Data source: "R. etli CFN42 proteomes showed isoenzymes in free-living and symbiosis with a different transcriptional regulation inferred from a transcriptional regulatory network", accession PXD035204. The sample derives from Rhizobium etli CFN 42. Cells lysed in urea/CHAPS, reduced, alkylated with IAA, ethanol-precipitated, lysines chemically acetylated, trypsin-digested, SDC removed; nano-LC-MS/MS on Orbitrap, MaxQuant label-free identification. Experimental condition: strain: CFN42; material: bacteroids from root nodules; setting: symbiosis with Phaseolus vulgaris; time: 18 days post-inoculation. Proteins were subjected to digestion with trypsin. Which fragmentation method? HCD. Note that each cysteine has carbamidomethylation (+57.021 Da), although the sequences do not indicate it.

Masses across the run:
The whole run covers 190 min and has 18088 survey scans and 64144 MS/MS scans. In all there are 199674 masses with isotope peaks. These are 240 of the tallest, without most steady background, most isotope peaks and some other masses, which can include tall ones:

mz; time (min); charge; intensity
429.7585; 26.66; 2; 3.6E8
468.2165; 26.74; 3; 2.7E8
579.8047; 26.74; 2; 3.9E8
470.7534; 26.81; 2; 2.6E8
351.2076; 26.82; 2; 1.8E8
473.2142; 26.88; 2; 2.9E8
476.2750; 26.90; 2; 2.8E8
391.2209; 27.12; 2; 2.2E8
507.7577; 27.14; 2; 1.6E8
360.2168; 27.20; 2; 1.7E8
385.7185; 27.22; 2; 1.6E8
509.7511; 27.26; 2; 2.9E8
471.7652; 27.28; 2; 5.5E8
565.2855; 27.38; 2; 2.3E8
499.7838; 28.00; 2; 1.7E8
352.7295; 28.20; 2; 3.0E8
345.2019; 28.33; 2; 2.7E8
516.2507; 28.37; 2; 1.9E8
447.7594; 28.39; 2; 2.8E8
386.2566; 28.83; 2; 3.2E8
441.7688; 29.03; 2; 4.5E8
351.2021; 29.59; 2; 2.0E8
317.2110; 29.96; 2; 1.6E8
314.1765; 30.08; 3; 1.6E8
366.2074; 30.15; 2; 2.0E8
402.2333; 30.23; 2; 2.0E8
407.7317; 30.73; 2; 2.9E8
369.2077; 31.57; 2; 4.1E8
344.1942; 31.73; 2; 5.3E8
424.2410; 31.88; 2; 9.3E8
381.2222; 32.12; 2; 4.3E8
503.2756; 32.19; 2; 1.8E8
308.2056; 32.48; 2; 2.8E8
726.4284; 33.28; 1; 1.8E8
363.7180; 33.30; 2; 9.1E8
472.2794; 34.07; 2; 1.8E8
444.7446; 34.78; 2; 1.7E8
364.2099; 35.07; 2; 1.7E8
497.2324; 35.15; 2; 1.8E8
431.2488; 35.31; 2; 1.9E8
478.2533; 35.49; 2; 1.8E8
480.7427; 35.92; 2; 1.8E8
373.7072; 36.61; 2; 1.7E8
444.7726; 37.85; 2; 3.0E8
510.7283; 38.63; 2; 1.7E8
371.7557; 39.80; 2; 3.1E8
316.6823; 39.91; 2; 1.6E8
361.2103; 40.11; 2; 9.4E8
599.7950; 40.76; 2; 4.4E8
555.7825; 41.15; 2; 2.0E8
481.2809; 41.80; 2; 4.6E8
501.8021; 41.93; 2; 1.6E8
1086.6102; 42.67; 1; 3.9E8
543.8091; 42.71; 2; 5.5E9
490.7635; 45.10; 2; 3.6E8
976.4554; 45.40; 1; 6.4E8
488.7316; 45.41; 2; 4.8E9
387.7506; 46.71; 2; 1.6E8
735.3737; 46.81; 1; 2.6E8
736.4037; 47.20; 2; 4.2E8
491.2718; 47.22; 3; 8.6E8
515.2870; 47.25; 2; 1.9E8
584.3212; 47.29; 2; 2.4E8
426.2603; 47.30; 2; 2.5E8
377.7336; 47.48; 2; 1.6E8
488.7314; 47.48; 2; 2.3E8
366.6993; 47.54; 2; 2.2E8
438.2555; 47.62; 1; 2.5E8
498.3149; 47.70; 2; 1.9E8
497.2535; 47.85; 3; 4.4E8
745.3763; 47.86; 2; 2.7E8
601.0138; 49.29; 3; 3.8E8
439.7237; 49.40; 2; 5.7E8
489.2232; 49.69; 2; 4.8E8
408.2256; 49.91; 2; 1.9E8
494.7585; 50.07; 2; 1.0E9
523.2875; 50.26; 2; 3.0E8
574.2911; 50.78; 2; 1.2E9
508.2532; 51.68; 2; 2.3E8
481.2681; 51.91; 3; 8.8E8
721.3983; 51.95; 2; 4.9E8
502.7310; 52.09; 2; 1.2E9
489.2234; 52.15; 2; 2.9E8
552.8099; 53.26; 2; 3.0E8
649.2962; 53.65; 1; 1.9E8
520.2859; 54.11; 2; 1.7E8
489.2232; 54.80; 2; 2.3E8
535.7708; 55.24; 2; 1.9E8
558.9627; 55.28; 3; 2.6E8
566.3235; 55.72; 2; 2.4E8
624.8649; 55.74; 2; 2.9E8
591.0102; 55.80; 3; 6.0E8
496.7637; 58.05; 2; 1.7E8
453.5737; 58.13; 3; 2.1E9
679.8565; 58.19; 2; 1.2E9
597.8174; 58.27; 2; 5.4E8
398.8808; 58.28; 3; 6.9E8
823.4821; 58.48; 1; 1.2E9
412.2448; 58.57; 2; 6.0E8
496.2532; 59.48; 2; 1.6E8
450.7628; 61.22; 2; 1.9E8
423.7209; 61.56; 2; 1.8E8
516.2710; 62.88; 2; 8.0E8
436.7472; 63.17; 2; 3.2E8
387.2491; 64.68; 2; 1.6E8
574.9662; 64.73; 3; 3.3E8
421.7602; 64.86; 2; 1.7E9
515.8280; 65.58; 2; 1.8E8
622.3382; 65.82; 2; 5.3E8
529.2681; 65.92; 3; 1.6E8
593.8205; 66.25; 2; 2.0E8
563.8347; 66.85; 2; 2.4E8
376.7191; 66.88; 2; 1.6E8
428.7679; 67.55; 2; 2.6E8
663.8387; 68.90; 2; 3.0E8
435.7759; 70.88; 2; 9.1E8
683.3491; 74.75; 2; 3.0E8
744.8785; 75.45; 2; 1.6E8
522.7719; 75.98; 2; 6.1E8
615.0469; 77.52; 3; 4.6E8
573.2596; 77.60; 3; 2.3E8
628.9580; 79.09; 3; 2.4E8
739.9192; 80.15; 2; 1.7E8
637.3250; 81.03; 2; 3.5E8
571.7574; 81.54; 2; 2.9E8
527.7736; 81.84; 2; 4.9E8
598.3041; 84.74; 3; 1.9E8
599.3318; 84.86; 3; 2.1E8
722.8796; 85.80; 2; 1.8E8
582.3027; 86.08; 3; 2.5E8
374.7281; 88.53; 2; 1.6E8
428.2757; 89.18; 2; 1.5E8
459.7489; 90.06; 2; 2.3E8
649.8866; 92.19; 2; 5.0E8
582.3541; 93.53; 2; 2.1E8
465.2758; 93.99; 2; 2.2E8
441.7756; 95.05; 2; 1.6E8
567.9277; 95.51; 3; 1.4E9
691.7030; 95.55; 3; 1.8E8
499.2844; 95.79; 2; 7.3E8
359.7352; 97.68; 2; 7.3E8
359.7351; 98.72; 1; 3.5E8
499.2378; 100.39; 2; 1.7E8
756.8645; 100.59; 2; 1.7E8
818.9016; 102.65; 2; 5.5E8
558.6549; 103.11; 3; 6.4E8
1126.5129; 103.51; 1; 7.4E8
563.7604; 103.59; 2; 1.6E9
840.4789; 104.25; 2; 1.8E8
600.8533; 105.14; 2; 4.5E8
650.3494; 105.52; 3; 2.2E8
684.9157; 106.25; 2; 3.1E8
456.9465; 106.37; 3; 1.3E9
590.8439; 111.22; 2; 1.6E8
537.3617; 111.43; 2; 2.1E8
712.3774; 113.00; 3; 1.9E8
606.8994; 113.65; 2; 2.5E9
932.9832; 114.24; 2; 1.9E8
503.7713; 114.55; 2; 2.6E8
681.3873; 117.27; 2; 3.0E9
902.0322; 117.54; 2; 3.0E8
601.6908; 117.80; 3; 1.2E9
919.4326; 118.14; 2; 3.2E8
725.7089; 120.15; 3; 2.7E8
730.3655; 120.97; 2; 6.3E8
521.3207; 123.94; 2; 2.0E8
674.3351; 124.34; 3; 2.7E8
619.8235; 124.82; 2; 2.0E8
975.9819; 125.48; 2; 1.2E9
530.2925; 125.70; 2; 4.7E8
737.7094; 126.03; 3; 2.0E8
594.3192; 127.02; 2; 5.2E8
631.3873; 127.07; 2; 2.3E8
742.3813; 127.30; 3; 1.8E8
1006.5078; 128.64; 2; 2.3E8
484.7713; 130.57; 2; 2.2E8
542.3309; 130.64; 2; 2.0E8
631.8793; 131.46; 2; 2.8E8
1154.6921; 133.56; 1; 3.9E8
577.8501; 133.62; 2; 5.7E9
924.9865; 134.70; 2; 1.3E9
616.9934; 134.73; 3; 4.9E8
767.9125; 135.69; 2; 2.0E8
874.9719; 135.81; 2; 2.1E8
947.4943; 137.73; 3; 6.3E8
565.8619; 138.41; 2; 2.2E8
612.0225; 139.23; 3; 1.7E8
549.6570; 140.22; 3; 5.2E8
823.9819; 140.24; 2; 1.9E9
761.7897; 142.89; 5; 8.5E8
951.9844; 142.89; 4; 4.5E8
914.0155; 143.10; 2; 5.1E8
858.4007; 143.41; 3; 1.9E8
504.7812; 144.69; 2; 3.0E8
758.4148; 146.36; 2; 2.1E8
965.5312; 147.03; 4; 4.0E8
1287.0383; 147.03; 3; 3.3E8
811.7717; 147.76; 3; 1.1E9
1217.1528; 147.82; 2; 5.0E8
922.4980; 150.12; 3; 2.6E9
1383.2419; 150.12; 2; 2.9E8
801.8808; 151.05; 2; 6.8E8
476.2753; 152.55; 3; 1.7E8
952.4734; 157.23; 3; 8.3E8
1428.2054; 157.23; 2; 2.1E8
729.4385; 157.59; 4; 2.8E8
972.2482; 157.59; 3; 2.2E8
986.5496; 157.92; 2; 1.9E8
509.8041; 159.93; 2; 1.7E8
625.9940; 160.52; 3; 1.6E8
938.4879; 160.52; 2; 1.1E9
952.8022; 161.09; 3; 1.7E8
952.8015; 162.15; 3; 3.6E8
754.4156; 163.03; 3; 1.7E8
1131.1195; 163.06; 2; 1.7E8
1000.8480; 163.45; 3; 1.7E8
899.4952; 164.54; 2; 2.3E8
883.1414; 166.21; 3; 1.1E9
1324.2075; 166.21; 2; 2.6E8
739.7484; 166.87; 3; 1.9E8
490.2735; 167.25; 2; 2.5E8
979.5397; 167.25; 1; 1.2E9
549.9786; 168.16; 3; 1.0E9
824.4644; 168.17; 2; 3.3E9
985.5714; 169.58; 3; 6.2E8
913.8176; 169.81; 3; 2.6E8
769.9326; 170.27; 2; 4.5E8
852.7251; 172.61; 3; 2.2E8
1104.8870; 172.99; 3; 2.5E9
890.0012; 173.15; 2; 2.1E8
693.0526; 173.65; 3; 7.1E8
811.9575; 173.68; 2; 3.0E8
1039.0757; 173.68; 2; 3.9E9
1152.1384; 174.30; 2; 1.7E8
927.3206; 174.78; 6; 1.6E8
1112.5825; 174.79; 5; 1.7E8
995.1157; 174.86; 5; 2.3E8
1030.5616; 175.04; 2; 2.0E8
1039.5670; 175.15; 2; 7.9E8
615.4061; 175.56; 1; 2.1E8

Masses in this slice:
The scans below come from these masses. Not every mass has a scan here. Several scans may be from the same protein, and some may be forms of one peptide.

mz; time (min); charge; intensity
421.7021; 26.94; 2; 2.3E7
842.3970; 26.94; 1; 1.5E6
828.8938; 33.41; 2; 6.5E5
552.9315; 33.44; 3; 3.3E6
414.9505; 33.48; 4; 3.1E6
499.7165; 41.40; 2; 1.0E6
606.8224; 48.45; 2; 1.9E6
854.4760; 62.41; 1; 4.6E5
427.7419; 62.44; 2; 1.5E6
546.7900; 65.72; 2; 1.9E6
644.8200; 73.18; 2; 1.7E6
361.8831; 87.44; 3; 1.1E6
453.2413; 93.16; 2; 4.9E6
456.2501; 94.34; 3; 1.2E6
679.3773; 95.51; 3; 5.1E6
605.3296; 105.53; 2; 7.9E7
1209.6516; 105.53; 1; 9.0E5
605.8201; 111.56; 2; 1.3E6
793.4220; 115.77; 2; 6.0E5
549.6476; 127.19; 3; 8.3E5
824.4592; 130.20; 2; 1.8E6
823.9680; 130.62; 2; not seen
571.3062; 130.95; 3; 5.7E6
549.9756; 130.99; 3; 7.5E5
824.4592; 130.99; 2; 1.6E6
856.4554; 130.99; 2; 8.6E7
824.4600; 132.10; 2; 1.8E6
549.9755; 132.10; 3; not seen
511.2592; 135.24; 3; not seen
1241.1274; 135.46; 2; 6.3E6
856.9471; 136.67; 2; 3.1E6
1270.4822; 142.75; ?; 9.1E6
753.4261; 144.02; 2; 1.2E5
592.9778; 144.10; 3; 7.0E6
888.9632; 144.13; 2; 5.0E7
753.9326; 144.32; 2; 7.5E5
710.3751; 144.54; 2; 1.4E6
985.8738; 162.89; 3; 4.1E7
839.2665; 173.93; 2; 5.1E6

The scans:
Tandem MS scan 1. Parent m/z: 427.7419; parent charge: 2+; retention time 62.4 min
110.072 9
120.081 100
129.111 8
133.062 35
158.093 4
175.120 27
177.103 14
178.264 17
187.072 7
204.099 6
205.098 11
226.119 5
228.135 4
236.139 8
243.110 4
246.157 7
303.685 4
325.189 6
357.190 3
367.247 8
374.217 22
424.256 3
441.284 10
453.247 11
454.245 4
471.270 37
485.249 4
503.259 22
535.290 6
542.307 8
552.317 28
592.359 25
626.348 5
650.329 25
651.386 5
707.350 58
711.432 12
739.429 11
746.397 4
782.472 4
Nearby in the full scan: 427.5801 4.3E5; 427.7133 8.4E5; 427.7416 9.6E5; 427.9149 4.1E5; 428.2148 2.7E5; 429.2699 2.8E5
Likeliest peptide: VPLNQVAN (98%)
Source protein: Ribosome-recycling factor (frr, Q2K8Y4)
Peak labels:
y1: 133.062
y2-NH3: 187.072
y2: 204.099
b4: 424.256
b5-NH3: 535.290
b5: 552.317
b6: 651.386

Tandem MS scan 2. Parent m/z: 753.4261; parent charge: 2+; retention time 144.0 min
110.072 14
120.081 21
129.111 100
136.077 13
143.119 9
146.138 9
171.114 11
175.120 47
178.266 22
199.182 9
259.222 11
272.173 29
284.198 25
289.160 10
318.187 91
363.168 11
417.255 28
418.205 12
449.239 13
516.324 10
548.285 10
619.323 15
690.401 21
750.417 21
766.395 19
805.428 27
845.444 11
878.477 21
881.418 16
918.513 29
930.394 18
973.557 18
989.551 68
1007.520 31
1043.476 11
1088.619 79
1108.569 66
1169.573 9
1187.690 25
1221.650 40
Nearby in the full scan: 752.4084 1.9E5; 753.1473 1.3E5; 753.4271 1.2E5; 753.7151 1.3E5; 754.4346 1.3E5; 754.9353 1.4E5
Likeliest peptide: GLILTEQGELLYR at M+1 (99%)
Source protein: HTH-type transcriptional regulator TtuA (RHE_CH02976, Q2K5Z3)
Peak labels:
immonium Y: 136.077
a2: 143.119
b2: 171.114
y1: 175.120
b3: 284.198
y6: 750.417
y7: 878.477
y8: 1007.520
y9: 1108.569
y10: 1221.650

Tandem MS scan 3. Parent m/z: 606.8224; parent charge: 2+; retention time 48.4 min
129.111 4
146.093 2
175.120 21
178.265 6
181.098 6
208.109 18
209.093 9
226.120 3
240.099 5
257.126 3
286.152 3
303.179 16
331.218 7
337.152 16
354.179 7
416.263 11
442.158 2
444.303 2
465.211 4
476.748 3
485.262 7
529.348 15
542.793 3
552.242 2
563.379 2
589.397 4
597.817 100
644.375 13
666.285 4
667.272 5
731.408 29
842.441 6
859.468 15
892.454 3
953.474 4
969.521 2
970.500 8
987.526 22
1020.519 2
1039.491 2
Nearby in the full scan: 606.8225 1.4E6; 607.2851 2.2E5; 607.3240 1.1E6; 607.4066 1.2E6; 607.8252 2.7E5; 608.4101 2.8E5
Likeliest peptide: QPQQSDLIQR (99%)
Source protein: HTH-type transcriptional regulator TtuA (RHE_CH02976, Q2K5Z3)
Peak labels:
y1: 175.120
b2-H2O: 208.109
b2-NH3: 209.093
b2: 226.120
int. QQ: 257.126
y2-NH3: 286.152
y2: 303.179
b3-NH3: 337.152
b3: 354.179
y3: 416.263
b4-NH3: 465.211
y8-H2O(2+): 485.262
y4: 529.348
y9(2+): 542.793
b5-NH3: 552.242
prec-H2O(2+): 597.817
y5: 644.375
b6-H2O: 666.285
b6-NH3: 667.272
y6: 731.408
y7-NH3: 842.441
y7: 859.468
b8-H2O: 892.454
y8-H2O: 969.521
y8-NH3: 970.500
y8: 987.526
b9-H2O: 1020.519

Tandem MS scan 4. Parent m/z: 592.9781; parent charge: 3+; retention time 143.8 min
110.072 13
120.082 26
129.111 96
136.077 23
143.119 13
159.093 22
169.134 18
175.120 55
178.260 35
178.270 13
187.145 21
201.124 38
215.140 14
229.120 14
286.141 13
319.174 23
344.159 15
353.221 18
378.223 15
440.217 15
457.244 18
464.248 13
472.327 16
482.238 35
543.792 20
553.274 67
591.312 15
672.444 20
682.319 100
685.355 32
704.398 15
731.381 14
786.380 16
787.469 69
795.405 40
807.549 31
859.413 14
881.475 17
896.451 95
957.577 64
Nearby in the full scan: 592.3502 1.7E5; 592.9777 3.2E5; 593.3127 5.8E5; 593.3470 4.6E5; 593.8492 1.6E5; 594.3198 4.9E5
Likeliest peptide: ASANILDPVTIEAYGSR (99%)
Source protein: Ribosome-recycling factor (frr, Q2K8Y4)
Peak labels:
immonium Y: 136.077
y1: 175.120
int. TI-CO: 187.145
int. VT: 201.124
int. TI: 215.140
int. LD: 229.120
y3: 319.174
b4: 344.159
b5-NH3: 440.217
b5: 457.244
y4: 482.238
y5: 553.274
y6: 682.319
b7: 685.355
y7: 795.405
b9: 881.475
y8: 896.451

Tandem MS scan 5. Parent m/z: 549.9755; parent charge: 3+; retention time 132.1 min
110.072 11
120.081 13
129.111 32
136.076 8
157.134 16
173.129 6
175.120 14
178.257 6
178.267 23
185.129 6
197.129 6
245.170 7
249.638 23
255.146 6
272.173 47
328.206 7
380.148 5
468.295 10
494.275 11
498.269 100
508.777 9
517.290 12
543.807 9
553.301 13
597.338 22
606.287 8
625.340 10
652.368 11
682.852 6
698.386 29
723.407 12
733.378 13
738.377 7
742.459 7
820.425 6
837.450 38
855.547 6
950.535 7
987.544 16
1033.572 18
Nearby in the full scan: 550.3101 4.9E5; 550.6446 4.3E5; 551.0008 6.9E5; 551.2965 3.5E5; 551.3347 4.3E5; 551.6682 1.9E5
Likeliest peptide: VPLN(+0.98)QVANITVPEPR (50%); VPLNQ(+0.98)VANITVPEPR (45%)
Source protein: Ribosome-recycling factor (frr, Q2K8Y4)
Peak labels (first sequence):
y1: 175.120
b2: 197.129
y4(2+): 249.638
y2-NH3: 255.146
y2: 272.173
y4: 498.269
b5: 553.301
y5: 597.338
b6: 652.368
y6: 698.386
b7: 723.407
b8-NH3: 820.425
b8: 837.450
b9: 950.535
b10-H2O: 1033.572

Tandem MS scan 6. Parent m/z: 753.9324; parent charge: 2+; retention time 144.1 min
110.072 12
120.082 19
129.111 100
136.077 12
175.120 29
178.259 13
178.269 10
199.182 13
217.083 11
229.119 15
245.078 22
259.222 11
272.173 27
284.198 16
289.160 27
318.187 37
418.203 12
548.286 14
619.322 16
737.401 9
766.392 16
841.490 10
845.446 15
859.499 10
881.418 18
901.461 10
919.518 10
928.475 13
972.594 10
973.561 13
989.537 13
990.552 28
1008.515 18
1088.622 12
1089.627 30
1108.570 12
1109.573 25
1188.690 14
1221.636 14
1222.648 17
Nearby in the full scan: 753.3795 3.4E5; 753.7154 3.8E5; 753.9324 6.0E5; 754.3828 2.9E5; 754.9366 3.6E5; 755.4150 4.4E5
Likeliest peptide: GLILTEQGELLYR at M+2 (30%)
Source protein: HTH-type transcriptional regulator TtuA (RHE_CH02976, Q2K5Z3), if the peptide is right
Peak labels:
immonium Y: 136.077
y1: 175.120
b3: 284.198
y9: 1108.570
y9 isotope: 1109.573
y10: 1221.636
y10 isotope: 1222.648

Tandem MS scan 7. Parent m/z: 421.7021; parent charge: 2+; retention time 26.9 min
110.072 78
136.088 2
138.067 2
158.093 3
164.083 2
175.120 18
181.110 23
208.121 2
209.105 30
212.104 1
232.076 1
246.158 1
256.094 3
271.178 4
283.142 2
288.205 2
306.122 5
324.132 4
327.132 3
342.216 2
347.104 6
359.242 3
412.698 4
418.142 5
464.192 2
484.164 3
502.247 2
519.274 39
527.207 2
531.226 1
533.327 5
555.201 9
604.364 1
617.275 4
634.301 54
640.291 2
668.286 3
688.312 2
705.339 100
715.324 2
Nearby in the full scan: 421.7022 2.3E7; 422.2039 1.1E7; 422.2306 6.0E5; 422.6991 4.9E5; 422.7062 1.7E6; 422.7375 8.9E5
Likeliest peptide: HADCAIR (99%)
Source protein: HTH-type transcriptional regulator TtuA (RHE_CH02976, Q2K5Z3)
Peak labels:
immonium H: 110.072
y1-NH3: 158.093
y1: 175.120
a2: 181.110
b2: 209.105
int. CA: 232.076
y2-NH3: 271.178
y2: 288.205
b3-H2O: 306.122
b3: 324.132
y3-NH3: 342.216
int. ADC: 347.104
y3: 359.242
prec-H2O(2+): 412.698
int. ADCA: 418.142
b4: 484.164
y4-NH3: 502.247
y4: 519.274
a5: 527.207
b5: 555.201
y5-NH3: 617.275
y5: 634.301
a6: 640.291
b6: 668.286
y6-NH3: 688.312
y6: 705.339

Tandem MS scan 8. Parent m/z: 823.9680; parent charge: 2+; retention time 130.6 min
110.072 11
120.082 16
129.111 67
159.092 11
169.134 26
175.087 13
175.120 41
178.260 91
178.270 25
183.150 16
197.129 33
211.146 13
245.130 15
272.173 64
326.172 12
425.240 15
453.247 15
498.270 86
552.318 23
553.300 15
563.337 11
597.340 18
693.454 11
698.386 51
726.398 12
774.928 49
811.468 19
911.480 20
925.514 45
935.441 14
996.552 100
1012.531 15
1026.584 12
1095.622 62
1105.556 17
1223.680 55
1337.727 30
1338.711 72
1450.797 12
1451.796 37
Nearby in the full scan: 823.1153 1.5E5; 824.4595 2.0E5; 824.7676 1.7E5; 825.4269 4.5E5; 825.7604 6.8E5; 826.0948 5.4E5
Compared with scan 1, this peptide measures about 792.45 Da heavier. The peaks in common include scan 1's b5. Shifted by that mass: that scan's y1 to 925.514 (y8 here), y2 to 996.552 (y9 here).
Likeliest peptide: VPLNQVANITVPEPR (99%)
Source protein: Ribosome-recycling factor (frr, Q2K8Y4)
Peak labels:
a2: 169.134
y1: 175.120
int. PL-CO: 183.150
b2: 197.129
int. PL: 211.146
y2: 272.173
int. VPE: 326.172
int. PLNQ: 453.247
y4: 498.270
b5: 552.318
y5: 597.340
y6: 698.386
y7: 811.468
y8: 925.514
y9: 996.552
y10: 1095.622
y11: 1223.680
y12: 1337.727
y13: 1450.797

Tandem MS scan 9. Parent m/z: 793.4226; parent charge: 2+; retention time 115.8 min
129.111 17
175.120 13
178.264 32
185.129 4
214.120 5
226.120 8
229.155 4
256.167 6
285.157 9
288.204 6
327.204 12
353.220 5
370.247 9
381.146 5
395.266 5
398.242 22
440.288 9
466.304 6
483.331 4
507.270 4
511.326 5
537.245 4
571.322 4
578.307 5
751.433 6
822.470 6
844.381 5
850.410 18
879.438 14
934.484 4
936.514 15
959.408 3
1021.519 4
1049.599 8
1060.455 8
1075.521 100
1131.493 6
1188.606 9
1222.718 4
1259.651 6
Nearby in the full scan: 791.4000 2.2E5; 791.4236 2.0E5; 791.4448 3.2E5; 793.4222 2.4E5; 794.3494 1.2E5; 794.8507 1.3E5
Likeliest peptide: LAAAALPQPGTAFSDR (90%)
Source protein: Probable glycosyltransferase protein (RHE_CH03198, Q2K5C3)
Peak labels:
y1: 175.120
b2: 185.129
int. AAA: 214.120
int. PQ: 226.120
b3: 256.167
int. AAAA: 285.157
b4: 327.204
int. AALP: 353.220
a5: 370.247
b5: 398.242
a6: 483.331
b6: 511.326
y8: 850.410
y10: 1075.521
y11: 1188.606
y12: 1259.651
Another precursor seems to contribute: DVNQATDGFFASCR [z=2] - y7 844.381, y8 959.408, y9 1060.455, y10 1131.493

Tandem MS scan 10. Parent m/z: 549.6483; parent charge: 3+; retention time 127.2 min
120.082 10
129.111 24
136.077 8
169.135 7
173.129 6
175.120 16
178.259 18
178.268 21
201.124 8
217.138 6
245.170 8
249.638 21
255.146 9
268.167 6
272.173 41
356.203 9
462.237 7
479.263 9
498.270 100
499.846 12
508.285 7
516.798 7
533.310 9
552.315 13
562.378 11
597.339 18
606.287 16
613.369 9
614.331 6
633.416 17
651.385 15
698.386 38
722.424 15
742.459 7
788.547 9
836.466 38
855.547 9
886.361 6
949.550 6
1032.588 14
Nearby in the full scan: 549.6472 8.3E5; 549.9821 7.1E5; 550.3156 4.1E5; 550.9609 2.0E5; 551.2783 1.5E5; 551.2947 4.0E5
Same neutral mass as scan 8, in a different charge state, but 3 min earlier. Shared peaks include scan 8's b5, y1, y2, y4, y5 and y6.
Likeliest peptide: VPLNQVANITVPEPR (99%)
Source protein: Ribosome-recycling factor (frr, Q2K8Y4)
Peak labels:
a2: 169.135
int. TV-CO: 173.129
y1: 175.120
int. TV: 201.124
y4(2+): 249.638
y2-NH3: 255.146
y2: 272.173
y4: 498.270
b5: 552.315
y5: 597.339
b6: 651.385
y6: 698.386
b7: 722.424
b8: 836.466
b9: 949.550
b10-H2O: 1032.588

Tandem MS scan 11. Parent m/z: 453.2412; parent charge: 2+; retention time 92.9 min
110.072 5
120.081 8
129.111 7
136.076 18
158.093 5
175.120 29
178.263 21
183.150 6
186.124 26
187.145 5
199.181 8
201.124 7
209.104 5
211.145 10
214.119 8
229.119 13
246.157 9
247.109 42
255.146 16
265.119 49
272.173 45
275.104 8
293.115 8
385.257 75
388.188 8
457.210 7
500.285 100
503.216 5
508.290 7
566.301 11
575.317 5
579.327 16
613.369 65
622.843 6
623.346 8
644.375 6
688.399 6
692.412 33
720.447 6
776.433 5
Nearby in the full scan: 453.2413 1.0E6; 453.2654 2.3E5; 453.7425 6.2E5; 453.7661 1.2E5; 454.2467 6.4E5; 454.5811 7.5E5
Likeliest peptide: EYLDLPR (99%)
Source protein: Probable ABC transporter, ATP-binding protein (RHE_CH02348, Q2K7Q8)
Peak labels:
immonium Y: 136.076
y1-NH3: 158.093
y1: 175.120
int. LP-CO: 183.150
int. LD-CO: 201.124
int. LP: 211.145
int. LD: 229.119
y2-NH3: 255.146
a2: 265.119
y2: 272.173
b2-H2O: 275.104
b2: 293.115
y3: 385.257
b3-H2O: 388.188
y4: 500.285
b4-H2O: 503.216
y5: 613.369
y6: 776.433

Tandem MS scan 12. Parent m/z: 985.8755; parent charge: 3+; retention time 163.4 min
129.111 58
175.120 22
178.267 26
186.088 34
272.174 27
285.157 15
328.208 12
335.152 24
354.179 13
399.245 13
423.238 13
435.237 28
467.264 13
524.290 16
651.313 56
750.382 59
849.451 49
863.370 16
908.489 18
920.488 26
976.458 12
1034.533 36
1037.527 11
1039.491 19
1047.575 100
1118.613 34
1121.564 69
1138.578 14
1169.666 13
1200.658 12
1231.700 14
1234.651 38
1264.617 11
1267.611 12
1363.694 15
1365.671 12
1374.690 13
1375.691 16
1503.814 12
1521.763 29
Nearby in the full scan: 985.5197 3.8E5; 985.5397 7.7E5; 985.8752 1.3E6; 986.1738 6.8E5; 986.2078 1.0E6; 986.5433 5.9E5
Likeliest peptide: no reliable match

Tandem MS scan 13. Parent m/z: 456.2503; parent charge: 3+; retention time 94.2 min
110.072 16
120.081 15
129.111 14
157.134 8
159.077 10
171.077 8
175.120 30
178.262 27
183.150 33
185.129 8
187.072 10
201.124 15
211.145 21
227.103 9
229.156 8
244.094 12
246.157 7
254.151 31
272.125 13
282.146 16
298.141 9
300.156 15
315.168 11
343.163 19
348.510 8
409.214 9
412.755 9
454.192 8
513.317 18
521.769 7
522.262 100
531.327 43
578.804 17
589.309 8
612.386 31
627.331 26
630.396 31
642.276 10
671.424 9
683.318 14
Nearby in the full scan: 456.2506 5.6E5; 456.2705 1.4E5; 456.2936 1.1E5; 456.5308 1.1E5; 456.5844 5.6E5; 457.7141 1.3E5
Likeliest peptide: IPLPELN(+0.98)EERR (95%)
Source protein: Ribosome-recycling factor (frr, Q2K8Y4)
Peak labels:
y1: 175.120
a2: 183.150
b2: 211.145
y8(3+): 348.510
y6(2+): 409.214
y8(2+): 522.262
y9(2+): 578.804
y4: 589.309
y10(2+): 627.331

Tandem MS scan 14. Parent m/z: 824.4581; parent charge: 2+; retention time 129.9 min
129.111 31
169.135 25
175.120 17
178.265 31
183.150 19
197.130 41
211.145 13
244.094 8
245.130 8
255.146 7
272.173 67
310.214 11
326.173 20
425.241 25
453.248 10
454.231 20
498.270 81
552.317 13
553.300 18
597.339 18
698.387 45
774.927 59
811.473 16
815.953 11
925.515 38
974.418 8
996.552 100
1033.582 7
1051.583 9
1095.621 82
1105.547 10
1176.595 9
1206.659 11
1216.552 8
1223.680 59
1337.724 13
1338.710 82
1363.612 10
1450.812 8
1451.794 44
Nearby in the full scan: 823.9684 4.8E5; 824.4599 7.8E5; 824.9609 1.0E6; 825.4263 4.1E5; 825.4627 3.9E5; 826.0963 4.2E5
Compared with scan 10, this peptide measures about 0.98 Da heavier. Recurring here: that scan's y1, y2, y4, y5 and y6. Moved by the same mass: that scan's b5 to 553.300.
Likeliest peptide: VPLN(+0.98)QVANITVPEPR (99%)
Source protein: Ribosome-recycling factor (frr, Q2K8Y4)
Peak labels:
a2: 169.135
y1: 175.120
int. PL-CO: 183.150
b2: 197.130
int. PL: 211.145
int. N(+0.98)Q: 244.094
y2-NH3: 255.146
y2: 272.173
b3: 310.214
int. PLN(+0.98): 326.173
b4: 425.241
int. PLN(+0.98)Q: 454.231
y4: 498.270
b5: 553.300
y5: 597.339
y6: 698.387
y14(2+): 774.927
y7: 811.473
prec-NH3(2+): 815.953
y8: 925.515
y9: 996.552
b10-H2O: 1033.582
b10: 1051.583
y10: 1095.621
y11-NH3: 1206.659
y11: 1223.680
y12: 1338.710
y13: 1451.794

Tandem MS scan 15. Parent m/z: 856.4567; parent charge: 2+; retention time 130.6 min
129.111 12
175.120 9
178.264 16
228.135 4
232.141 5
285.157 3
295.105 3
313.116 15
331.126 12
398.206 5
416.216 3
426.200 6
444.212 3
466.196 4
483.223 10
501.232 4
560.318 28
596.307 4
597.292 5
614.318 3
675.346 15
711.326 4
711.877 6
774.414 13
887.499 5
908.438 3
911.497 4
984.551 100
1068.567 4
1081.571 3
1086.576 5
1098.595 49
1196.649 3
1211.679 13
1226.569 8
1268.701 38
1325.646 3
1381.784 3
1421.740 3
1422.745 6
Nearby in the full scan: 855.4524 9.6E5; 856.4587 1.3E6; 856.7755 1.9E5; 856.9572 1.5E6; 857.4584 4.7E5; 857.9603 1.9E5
Likeliest peptide: ESNLGLNPIVDGQSLR (99%)
Source protein: Ribosome-recycling factor (frr, Q2K8Y4)
Peak labels:
y1: 175.120
int. NL: 228.135
int. NLG: 285.157
b3-H2O: 313.116
b3: 331.126
a4: 416.216
b4-H2O: 426.200
b4: 444.212
b5-H2O: 483.223
b5: 501.232
y5: 560.318
b6-H2O: 596.307
b6-NH3: 597.292
b6: 614.318
y6: 675.346
y7: 774.414
y8: 887.499
y9: 984.551
y10-NH3: 1081.571
y10: 1098.595
y11: 1211.679
y12: 1268.701
y13: 1381.784

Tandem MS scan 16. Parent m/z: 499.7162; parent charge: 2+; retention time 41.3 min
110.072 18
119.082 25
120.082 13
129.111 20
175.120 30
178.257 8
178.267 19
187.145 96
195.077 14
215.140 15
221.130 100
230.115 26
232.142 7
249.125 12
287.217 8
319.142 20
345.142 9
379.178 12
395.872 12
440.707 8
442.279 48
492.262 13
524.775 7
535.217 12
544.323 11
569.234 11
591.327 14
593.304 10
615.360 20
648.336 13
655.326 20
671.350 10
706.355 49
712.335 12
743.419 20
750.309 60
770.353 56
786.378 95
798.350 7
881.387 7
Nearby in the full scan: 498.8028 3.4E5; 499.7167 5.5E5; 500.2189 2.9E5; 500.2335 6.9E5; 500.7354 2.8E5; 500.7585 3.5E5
Likeliest peptide: TFSQSEHY (85%)
Source protein: Probable oxidoreductase protein (RHE_PE00386, Q2K125)
Peak labels:
immonium H: 110.072
immonium F: 120.082
a2: 221.130
b2: 249.125
y2: 319.142
y4: 535.217
y6: 750.309
Another precursor seems to contribute: TQDYIM(+15.99)GR [z=2] - y1 175.120, b2 230.115, y2 232.142, b3 345.142, y3 379.178, y4 492.262, y5 655.326, y6 770.353

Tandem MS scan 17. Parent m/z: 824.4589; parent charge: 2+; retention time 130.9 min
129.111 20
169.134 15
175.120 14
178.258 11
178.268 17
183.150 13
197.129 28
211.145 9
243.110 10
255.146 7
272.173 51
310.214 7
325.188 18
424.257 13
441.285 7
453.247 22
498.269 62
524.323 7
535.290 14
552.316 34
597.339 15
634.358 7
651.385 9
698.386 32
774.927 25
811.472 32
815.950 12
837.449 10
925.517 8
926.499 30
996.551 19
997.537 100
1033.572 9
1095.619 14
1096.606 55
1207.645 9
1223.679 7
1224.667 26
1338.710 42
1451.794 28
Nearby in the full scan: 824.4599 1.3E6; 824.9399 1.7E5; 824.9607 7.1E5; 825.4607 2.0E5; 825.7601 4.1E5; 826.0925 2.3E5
The same precursor as scan 14. A modification may sit on another residue here, which would move the fragments between the two sites. Recurring here: scan 14's y2, y4, y5, y6, y7, y12, y13 and y14(2+).
Likeliest peptide: VPLNQVAN(+0.98)ITVPEPR (98%)
Source protein: Ribosome-recycling factor (frr, Q2K8Y4)
Peak labels:
a2: 169.134
y1: 175.120
int. PL-CO: 183.150
b2: 197.129
int. PL: 211.145
int. NQ: 243.110
y2-NH3: 255.146
y2: 272.173
b3: 310.214
int. PLN: 325.188
b4: 424.257
int. PLNQ: 453.247
y4: 498.269
a5: 524.323
b5-NH3: 535.290
b5: 552.316
y5: 597.339
b6-NH3: 634.358
b6: 651.385
y6: 698.386
y14(2+): 774.927
y7: 811.472
prec-NH3(2+): 815.950
b8: 837.449
y8: 926.499
y9: 997.537
b10-H2O: 1033.572
y10: 1096.606
y11-NH3: 1207.645
y11: 1224.667
y12: 1338.710
y13: 1451.794

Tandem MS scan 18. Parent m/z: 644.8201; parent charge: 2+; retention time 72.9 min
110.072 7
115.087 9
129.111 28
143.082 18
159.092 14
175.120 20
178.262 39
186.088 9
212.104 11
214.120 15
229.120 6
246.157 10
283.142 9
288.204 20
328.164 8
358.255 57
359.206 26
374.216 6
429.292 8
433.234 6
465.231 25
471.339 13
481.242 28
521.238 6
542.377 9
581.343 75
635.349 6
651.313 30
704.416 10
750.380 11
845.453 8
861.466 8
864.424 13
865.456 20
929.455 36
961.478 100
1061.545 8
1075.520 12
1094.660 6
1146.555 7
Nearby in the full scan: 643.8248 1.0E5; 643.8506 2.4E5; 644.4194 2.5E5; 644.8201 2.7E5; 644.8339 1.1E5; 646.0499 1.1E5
Likeliest peptide: AAANPNVFEEAR (99%)
Source protein: Probable oxidoreductase protein (RHE_PE00386, Q2K125)
Peak labels:
a2: 115.087
b2: 143.082
y1: 175.120
b3: 214.120
y2: 246.157
int. ANP: 283.142
b4: 328.164
y8(2+): 481.242
y5: 651.313
y6: 750.380
y7: 864.424
y8: 961.478
y9: 1075.520
y10: 1146.555

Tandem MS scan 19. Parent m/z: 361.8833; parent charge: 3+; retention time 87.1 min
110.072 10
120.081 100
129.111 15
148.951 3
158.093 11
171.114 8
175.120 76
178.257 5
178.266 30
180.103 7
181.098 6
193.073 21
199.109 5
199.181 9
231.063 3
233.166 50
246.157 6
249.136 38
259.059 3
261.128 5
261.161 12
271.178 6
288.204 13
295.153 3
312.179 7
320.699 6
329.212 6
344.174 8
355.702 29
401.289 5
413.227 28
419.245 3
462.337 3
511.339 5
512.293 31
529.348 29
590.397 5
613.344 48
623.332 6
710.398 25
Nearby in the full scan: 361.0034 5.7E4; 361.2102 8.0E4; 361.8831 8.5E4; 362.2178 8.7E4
Likeliest peptide: FILPTVTHR (99%)
Source protein: Lipid-A-disaccharide synthase (lpxB, Q2K8X5)
Peak labels:
immonium H: 110.072
immonium F: 120.081
y1-NH3: 158.093
int. PT-CO: 171.114
y1: 175.120
int. PT-H2O: 181.098
int. PT: 199.109
a2: 233.166
b2: 261.161
y2-NH3: 295.153
y2: 312.179
y6(2+): 355.702
y3: 413.227
y4: 512.293
y5: 613.344
y6: 710.398

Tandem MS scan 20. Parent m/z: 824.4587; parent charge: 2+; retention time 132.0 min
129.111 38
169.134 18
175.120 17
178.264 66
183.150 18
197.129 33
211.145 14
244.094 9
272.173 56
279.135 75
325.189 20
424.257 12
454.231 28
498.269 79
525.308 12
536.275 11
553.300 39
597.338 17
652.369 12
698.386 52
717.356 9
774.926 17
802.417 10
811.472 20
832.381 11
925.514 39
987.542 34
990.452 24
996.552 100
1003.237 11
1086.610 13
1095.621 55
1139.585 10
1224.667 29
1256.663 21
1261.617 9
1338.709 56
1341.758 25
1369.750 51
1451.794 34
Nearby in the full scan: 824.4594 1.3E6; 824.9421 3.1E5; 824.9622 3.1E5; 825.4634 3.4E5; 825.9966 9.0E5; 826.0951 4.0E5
The same precursor as scan 17. A modification may sit on another residue here, which would move the fragments between the two sites. Recurring here: that scan's y4, y5, y6, y7, y11, y12, y13 and y14(2+).
Likeliest peptide: VPLNQ(+0.98)VANITVPEPR (99%)
Source protein: Ribosome-recycling factor (frr, Q2K8Y4)
Peak labels:
a2: 169.134
y1: 175.120
int. PL-CO: 183.150
b2: 197.129
int. PL: 211.145
int. NQ(+0.98): 244.094
y2: 272.173
int. PLN: 325.189
b4: 424.257
int. PLNQ(+0.98): 454.231
y4: 498.269
a5: 525.308
b5-NH3: 536.275
b5: 553.300
y5: 597.338
b6: 652.369
y6: 698.386
y14(2+): 774.926
y7: 811.472
y8: 925.514
y9: 996.552
y10: 1095.621
y11: 1224.667
y12: 1338.709
y13: 1451.794

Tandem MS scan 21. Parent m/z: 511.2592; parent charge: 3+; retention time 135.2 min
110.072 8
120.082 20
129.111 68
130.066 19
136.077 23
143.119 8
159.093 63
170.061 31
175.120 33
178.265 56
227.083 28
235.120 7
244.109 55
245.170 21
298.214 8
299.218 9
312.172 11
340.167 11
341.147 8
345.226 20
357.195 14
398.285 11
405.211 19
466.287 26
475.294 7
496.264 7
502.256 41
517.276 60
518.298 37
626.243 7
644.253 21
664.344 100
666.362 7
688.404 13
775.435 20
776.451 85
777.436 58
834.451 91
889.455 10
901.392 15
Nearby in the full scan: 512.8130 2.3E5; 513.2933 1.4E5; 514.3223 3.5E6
Likeliest peptide: HPMDYLSGILTER (99%)
Source protein: Probable peptidase protein (RHE_PF00180, Q2JZB5)
Peak labels:
immonium H: 110.072
immonium Y: 136.077
y1: 175.120
b2: 235.120
y3: 405.211
y4: 518.298
b5-H2O: 626.243
b5: 644.253
y6: 688.404
y7: 775.435
b8: 901.392

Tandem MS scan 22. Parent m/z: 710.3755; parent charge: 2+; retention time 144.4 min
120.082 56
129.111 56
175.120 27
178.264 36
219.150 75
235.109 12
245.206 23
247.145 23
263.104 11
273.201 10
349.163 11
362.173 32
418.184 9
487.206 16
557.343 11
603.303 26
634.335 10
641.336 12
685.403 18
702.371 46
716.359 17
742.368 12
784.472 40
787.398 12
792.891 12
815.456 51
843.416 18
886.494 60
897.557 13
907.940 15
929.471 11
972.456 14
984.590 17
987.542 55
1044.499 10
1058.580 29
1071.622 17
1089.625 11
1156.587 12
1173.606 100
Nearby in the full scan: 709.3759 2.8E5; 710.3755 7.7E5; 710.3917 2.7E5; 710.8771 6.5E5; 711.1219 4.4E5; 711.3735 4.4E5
Likeliest peptide: FVDATALVNWQR (99%)
Source protein: Probable peptidase protein (RHE_PF00180, Q2JZB5)
Peak labels:
immonium F: 120.082
y1: 175.120
a2: 219.150
b2: 247.145
b3: 362.173
y4: 603.303
y5: 702.371
y6: 815.456
y7: 886.494
y8: 987.542
y9: 1058.580
y10-NH3: 1156.587
y10: 1173.606

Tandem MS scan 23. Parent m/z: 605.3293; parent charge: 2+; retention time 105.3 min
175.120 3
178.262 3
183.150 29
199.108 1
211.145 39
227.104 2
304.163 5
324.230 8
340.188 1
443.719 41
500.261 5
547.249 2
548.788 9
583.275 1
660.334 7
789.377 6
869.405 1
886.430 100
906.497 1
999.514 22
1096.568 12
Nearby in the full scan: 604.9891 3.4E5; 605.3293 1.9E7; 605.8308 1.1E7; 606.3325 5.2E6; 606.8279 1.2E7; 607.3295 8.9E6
Compared with scan 13, this peptide measures about 157.09 Da lighter. Shared peaks include that scan's b2 and y1. Shifted by that mass, divided by the ion's charge: that scan's y8(2+) to 443.719 (y7(2+) here), y9(2+) to 500.261 (y8(2+) here), y10(2+) to 548.788 (y9(2+) here).
Likeliest peptide: IPLPELNEER (99%)
Source protein: Ribosome-recycling factor (frr, Q2K8Y4)
Peak labels:
y1: 175.120
a2: 183.150
int. PE-CO: 199.108
b2: 211.145
int. PE: 227.104
y2: 304.163
b3: 324.230
int. LPE: 340.188
y7(2+): 443.719
y8(2+): 500.261
y4: 547.249
y9(2+): 548.788
int. PELNE: 583.275
y5: 660.334
y6: 789.377
y7-NH3: 869.405
y7: 886.430
b8: 906.497
y8: 999.514
y9: 1096.568

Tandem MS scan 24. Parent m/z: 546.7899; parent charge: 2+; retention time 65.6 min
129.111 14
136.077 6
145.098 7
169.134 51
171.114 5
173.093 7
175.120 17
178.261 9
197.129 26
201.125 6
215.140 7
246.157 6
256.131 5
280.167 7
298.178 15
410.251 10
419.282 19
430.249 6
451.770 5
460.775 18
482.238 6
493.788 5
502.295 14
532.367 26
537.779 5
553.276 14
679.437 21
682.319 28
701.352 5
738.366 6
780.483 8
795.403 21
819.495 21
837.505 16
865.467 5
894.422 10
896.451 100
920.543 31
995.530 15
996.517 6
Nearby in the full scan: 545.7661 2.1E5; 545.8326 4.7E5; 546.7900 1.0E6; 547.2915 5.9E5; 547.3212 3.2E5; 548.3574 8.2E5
Against scan 4, the neutral mass is about 684.35 Da lighter. Shared peaks include scan 4's y1, y4, y5, y6, y7 and y8. Shifted by that mass: that scan's b9 to 197.129 (b2 here).
Likeliest peptide: PVTIEAYGSR (99%)
Source protein: Ribosome-recycling factor (frr, Q2K8Y4)
Peak labels:
immonium Y: 136.077
a2: 169.134
y1: 175.120
b2: 197.129
int. VT: 201.125
int. TI: 215.140
b3-H2O: 280.167
b3: 298.178
y4: 482.238
y5: 553.276
y6: 682.319
y7: 795.403
y8: 896.451
y9: 995.530

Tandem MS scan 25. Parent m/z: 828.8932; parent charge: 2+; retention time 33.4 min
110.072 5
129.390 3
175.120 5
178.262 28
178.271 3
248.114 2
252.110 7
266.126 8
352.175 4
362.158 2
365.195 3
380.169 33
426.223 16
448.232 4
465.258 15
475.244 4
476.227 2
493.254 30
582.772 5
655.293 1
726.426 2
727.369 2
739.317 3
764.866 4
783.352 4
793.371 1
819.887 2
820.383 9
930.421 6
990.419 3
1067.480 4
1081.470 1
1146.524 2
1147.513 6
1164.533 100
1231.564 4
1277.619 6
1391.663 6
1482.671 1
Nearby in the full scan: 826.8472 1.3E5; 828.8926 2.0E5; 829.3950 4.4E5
Likeliest peptide: AGHNIPHFQNDGGHR (99%)
Source protein: Hypothetical conserved protein (RHE_CH01901, Q2K8Z9)
Peak labels:
immonium H: 110.072
y1: 175.120
b3-H2O: 248.114
int. HN: 252.110
b3: 266.126
y3-NH3: 352.175
b4-H2O: 362.158
int. HNI: 365.195
b4: 380.169
y4: 426.223
a5: 465.258
b5-H2O: 475.244
b5-NH3: 476.227
b5: 493.254
y10(2+): 582.772
y6: 655.293
b7: 727.369
int. PHFQND: 739.317
y13(2+): 764.866
y7: 783.352
y14(2+): 793.371
prec-H2O(2+): 819.887
prec-NH3(2+): 820.383
y8: 930.421
y9: 1067.480
y10-H2O: 1146.524
y10-NH3: 1147.513
y10: 1164.533
b11: 1231.564
y11: 1277.619
y12: 1391.663
b14: 1482.671

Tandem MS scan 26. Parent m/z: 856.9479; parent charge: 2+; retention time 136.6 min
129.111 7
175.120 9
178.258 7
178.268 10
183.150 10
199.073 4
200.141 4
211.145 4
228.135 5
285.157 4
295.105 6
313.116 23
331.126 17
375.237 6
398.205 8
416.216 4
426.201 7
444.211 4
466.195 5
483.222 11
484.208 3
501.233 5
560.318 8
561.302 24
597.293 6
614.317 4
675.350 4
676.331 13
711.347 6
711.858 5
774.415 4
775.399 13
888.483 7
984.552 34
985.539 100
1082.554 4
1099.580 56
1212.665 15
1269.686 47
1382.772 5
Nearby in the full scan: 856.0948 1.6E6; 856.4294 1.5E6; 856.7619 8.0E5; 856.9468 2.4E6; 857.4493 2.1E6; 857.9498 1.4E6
Compared with scan 15, the neutral mass is about 0.98 Da heavier. The peaks in common include that scan's b3, b4, b5, b6 and y1. Shifted by that mass: scan 15's y5 to 561.302, y6 to 676.331, y7 to 775.399, y8 to 888.483, y9 to 985.539.
Likeliest peptide: ESNLGLNPIVDGQ(+0.98)SLR (95%)
Source protein: Ribosome-recycling factor (frr, Q2K8Y4)
Peak labels:
y1: 175.120
int. PI-CO: 183.150
b2-H2O: 199.073
int. NL-CO: 200.141
int. PI: 211.145
int. NL: 228.135
int. NLG: 285.157
b3-H2O: 313.116
b3: 331.126
y3: 375.237
a4: 416.216
b4-H2O: 426.201
b4: 444.211
b5-H2O: 483.222
b5-NH3: 484.208
b5: 501.233
y5: 561.302
b6-NH3: 597.293
b6: 614.317
y6: 676.331
y7: 775.399
y8: 888.483
y9: 985.539
y10-NH3: 1082.554
y10: 1099.580
y11: 1212.665
y12: 1269.686
y13: 1382.772

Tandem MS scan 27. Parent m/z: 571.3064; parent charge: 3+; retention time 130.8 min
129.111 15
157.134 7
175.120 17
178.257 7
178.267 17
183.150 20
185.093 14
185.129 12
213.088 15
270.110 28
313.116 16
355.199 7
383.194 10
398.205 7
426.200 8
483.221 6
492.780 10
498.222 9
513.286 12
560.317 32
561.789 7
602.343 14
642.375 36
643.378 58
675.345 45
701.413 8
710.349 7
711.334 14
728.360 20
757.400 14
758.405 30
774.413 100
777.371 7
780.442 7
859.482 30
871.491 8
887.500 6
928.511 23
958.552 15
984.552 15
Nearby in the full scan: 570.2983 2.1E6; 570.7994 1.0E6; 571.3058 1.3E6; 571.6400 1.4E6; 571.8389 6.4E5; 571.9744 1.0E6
The same neutral mass as scan 15, in a different charge state and at about the same time. The peaks in common include scan 15's y1, y5, y6, y7, y8 and y9.
Likeliest peptide: ESNLGLNPIVDGQSLR (90%)
Source protein: Ribosome-recycling factor (frr, Q2K8Y4)
Peak labels:
y1: 175.120
b3-H2O: 313.116
b4-H2O: 426.200
b5-H2O: 483.221
y9(2+): 492.780
y5: 560.317
y6: 675.345
b7-H2O: 710.349
b7-NH3: 711.334
b7: 728.360
y7: 774.413
y8: 887.500
y9: 984.552
Another precursor seems to contribute: DPGLDPAWIR [z=2] - b2 213.088, b3 270.110, b4 383.194, b5 498.222, y5 642.375, y6 757.400

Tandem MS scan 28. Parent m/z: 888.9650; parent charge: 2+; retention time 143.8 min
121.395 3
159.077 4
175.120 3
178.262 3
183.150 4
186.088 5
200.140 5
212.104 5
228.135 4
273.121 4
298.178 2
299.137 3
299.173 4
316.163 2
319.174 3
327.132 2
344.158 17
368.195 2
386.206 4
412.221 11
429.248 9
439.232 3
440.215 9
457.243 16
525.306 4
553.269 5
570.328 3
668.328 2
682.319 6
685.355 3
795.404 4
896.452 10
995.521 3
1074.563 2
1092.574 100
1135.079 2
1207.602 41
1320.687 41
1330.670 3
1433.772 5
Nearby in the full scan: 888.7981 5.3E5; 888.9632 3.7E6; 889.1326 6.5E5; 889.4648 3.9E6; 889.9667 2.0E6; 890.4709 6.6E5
The same neutral mass as scan 4, in a different charge state and at about the same time. Recurring here: that scan's b4, b5, b7, y1, y3, y6, y7 and y8.
Likeliest peptide: ASANILDPVTIEAYGSR (99%)
Source protein: Ribosome-recycling factor (frr, Q2K8Y4)
Peak labels:
b2: 159.077
y1: 175.120
int. AN: 186.088
int. NI-CO: 200.140
b3-H2O: 212.104
int. NI: 228.135
int. SAN: 273.121
int. PVT: 298.178
int. ANI: 299.173
a4: 316.163
y3: 319.174
b4-NH3: 327.132
b4: 344.158
int. SANI: 386.206
a5: 429.248
b5-H2O: 439.232
b5-NH3: 440.215
b5: 457.243
b6: 570.328
b7-NH3: 668.328
y6: 682.319
b7: 685.355
y7: 795.404
y8: 896.452
y9: 995.521
y10-H2O: 1074.563
y10: 1092.574
y11: 1207.602
y12: 1320.687
y13: 1433.772

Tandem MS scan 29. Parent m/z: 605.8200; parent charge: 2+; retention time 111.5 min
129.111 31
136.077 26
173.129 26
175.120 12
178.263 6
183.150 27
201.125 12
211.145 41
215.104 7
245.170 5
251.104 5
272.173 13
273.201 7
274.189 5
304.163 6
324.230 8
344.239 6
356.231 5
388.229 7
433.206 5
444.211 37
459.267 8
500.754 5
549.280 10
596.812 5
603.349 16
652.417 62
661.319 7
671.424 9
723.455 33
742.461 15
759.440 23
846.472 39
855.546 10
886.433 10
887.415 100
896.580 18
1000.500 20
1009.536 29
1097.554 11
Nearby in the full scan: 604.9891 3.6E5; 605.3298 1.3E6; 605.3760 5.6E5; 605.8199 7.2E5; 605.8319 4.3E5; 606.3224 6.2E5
Against scan 23, this peptide measures about 0.98 Da heavier. The peaks in common include that scan's b2, b3, y1 and y2. Shifted by that mass, divided by the ion's charge: that scan's y5 to 661.319, y7 to 887.415, y7(2+) to 444.211, y8 to 1000.500, y8(2+) to 500.754.
Likeliest peptide: IPLPELN(+0.98)EER (98%)
Source protein: Ribosome-recycling factor (frr, Q2K8Y4)
Peak labels:
y1: 175.120
a2: 183.150
b2: 211.145
y2: 304.163
b3: 324.230
y3: 433.206
y7(2+): 444.211
y8(2+): 500.754
y9(2+): 549.280
prec-H2O(2+): 596.812
y5: 661.319
y7: 887.415
y8: 1000.500
y9: 1097.554

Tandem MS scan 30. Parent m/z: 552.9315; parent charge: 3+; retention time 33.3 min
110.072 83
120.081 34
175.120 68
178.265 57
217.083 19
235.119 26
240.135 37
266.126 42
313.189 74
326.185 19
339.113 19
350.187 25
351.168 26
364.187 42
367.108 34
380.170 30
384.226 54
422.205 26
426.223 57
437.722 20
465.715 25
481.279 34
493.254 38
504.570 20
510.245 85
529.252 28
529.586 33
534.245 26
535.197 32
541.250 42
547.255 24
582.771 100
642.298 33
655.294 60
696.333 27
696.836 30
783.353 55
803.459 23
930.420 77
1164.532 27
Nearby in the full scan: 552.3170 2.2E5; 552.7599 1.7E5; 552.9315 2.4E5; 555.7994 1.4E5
Same neutral mass as scan 25, in a different charge state and at about the same time. Shared peaks include scan 25's b5, y1, y4, y6, y7, y8, y10 and y10(2+).
Likeliest peptide: AGHNIPHFQNDGGHR (99%)
Source protein: Hypothetical conserved protein (RHE_CH01901, Q2K8Z9)
Peak labels:
immonium H: 110.072
immonium F: 120.081
y1: 175.120
int. PH: 235.119
b3: 266.126
b7(2+): 364.187
b4: 380.170
y4: 426.223
b8(2+): 437.722
y8(2+): 465.715
b5: 493.254
y13(3+): 510.245
y14(3+): 529.252
y14(3+) isotope: 529.586
y9(2+): 534.245
y5: 541.250
prec-NH3(3+): 547.255
y10(2+): 582.771
y6: 655.294
y12(2+): 696.333
y12(2+) isotope: 696.836
y7: 783.353
y8: 930.420
y10: 1164.532

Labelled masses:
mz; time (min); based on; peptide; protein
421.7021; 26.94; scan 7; HADCAIR; HTH-type transcriptional regulator TtuA (Q2K5Z3)
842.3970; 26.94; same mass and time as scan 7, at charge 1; HADCAIR; HTH-type transcriptional regulator TtuA (Q2K5Z3)
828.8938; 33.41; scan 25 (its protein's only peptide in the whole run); AGHNIPHFQNDGGHR; Hypothetical conserved protein (Q2K8Z9) (rests on one peptide)
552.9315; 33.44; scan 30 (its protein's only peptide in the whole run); AGHNIPHFQNDGGHR; Hypothetical conserved protein (Q2K8Z9) (rests on one peptide)
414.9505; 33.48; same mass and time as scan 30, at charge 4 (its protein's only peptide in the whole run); AGHNIPHFQNDGGHR; Hypothetical conserved protein (Q2K8Z9) (rests on one peptide)
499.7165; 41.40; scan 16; TFSQSEHY; Probable oxidoreductase protein (Q2K125)
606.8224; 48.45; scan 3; QPQQSDLIQR; HTH-type transcriptional regulator TtuA (Q2K5Z3)
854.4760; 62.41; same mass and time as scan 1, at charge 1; VPLNQVAN; frr
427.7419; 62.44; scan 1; VPLNQVAN; frr
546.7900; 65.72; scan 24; PVTIEAYGSR; frr
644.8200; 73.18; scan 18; AAANPNVFEEAR; Probable oxidoreductase protein (Q2K125)
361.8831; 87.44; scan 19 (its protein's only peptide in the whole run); FILPTVTHR; lpxB (rests on one peptide)
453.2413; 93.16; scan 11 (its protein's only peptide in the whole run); EYLDLPR; Probable ABC transporter, ATP-binding protein (Q2K7Q8) (rests on one peptide)
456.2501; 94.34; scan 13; IPLPELN(+0.98)EERR; frr
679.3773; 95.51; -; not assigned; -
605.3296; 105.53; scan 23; IPLPELNEER; frr
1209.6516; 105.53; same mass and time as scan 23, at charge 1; IPLPELNEER; frr
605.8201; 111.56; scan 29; IPLPELN(+0.98)EER; frr
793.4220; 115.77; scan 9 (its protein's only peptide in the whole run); LAAAALPQPGTAFSDR; Probable glycosyltransferase protein (Q2K5C3) (rests on one peptide)
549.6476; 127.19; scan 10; VPLNQVANITVPEPR; frr
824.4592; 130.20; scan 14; VPLN(+0.98)QVANITVPEPR; frr
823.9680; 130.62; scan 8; VPLNQVANITVPEPR; frr
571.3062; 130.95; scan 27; ESNLGLNPIVDGQSLR; frr
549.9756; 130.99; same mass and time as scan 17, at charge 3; VPLNQVAN(+0.98)ITVPEPR; frr
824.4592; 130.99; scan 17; VPLNQVAN(+0.98)ITVPEPR; frr
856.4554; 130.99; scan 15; ESNLGLNPIVDGQSLR; frr
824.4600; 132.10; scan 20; VPLNQ(+0.98)VANITVPEPR; frr
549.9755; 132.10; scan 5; VPLN(+0.98)QVANITVPEPR (site uncertain); frr
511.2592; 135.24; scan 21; HPMDYLSGILTER; Probable peptidase protein (Q2JZB5)
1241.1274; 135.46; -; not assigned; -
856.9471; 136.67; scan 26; ESNLGLNPIVDGQ(+0.98)SLR; frr
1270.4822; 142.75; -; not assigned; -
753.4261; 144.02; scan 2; GLILTEQGELLYR at M+1; HTH-type transcriptional regulator TtuA (Q2K5Z3)
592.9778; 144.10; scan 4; ASANILDPVTIEAYGSR; frr
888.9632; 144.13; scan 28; ASANILDPVTIEAYGSR; frr
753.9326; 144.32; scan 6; GLILTEQGELLYR at M+2 (only a guess); HTH-type transcriptional regulator TtuA (Q2K5Z3), if the peptide is right
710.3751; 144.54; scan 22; FVDATALVNWQR; Probable peptidase protein (Q2JZB5)
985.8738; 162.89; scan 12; not assigned; -
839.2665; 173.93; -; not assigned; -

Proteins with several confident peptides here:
- Scans 1, 4, 5, 8, 10, 13, 14, 15, 17, 20, 23, 24, 26, 27, 28 and 29: 7 peptides of Ribosome-recycling factor (frr, Q2K8Y4). These scans cover residues 33-64 and 85-111 of its 186 residues.
- Scans 2, 3 and 7: 3 peptides of HTH-type transcriptional regulator TtuA (RHE_CH02976, Q2K5Z3). These scans cover residues 56-68, 139-145 and 148-157 of its 298 residues. Scan 6 may belong here too.
- Scans 16 and 18: 2 peptides of Probable oxidoreductase protein (RHE_PE00386, Q2K125). These scans cover residues 190-201 and 251-258 of its 258 residues.
- Scans 21 and 22: 2 peptides of Probable peptidase protein (RHE_PF00180, Q2JZB5). These scans cover residues 102-114 and 147-158 of its 393 residues.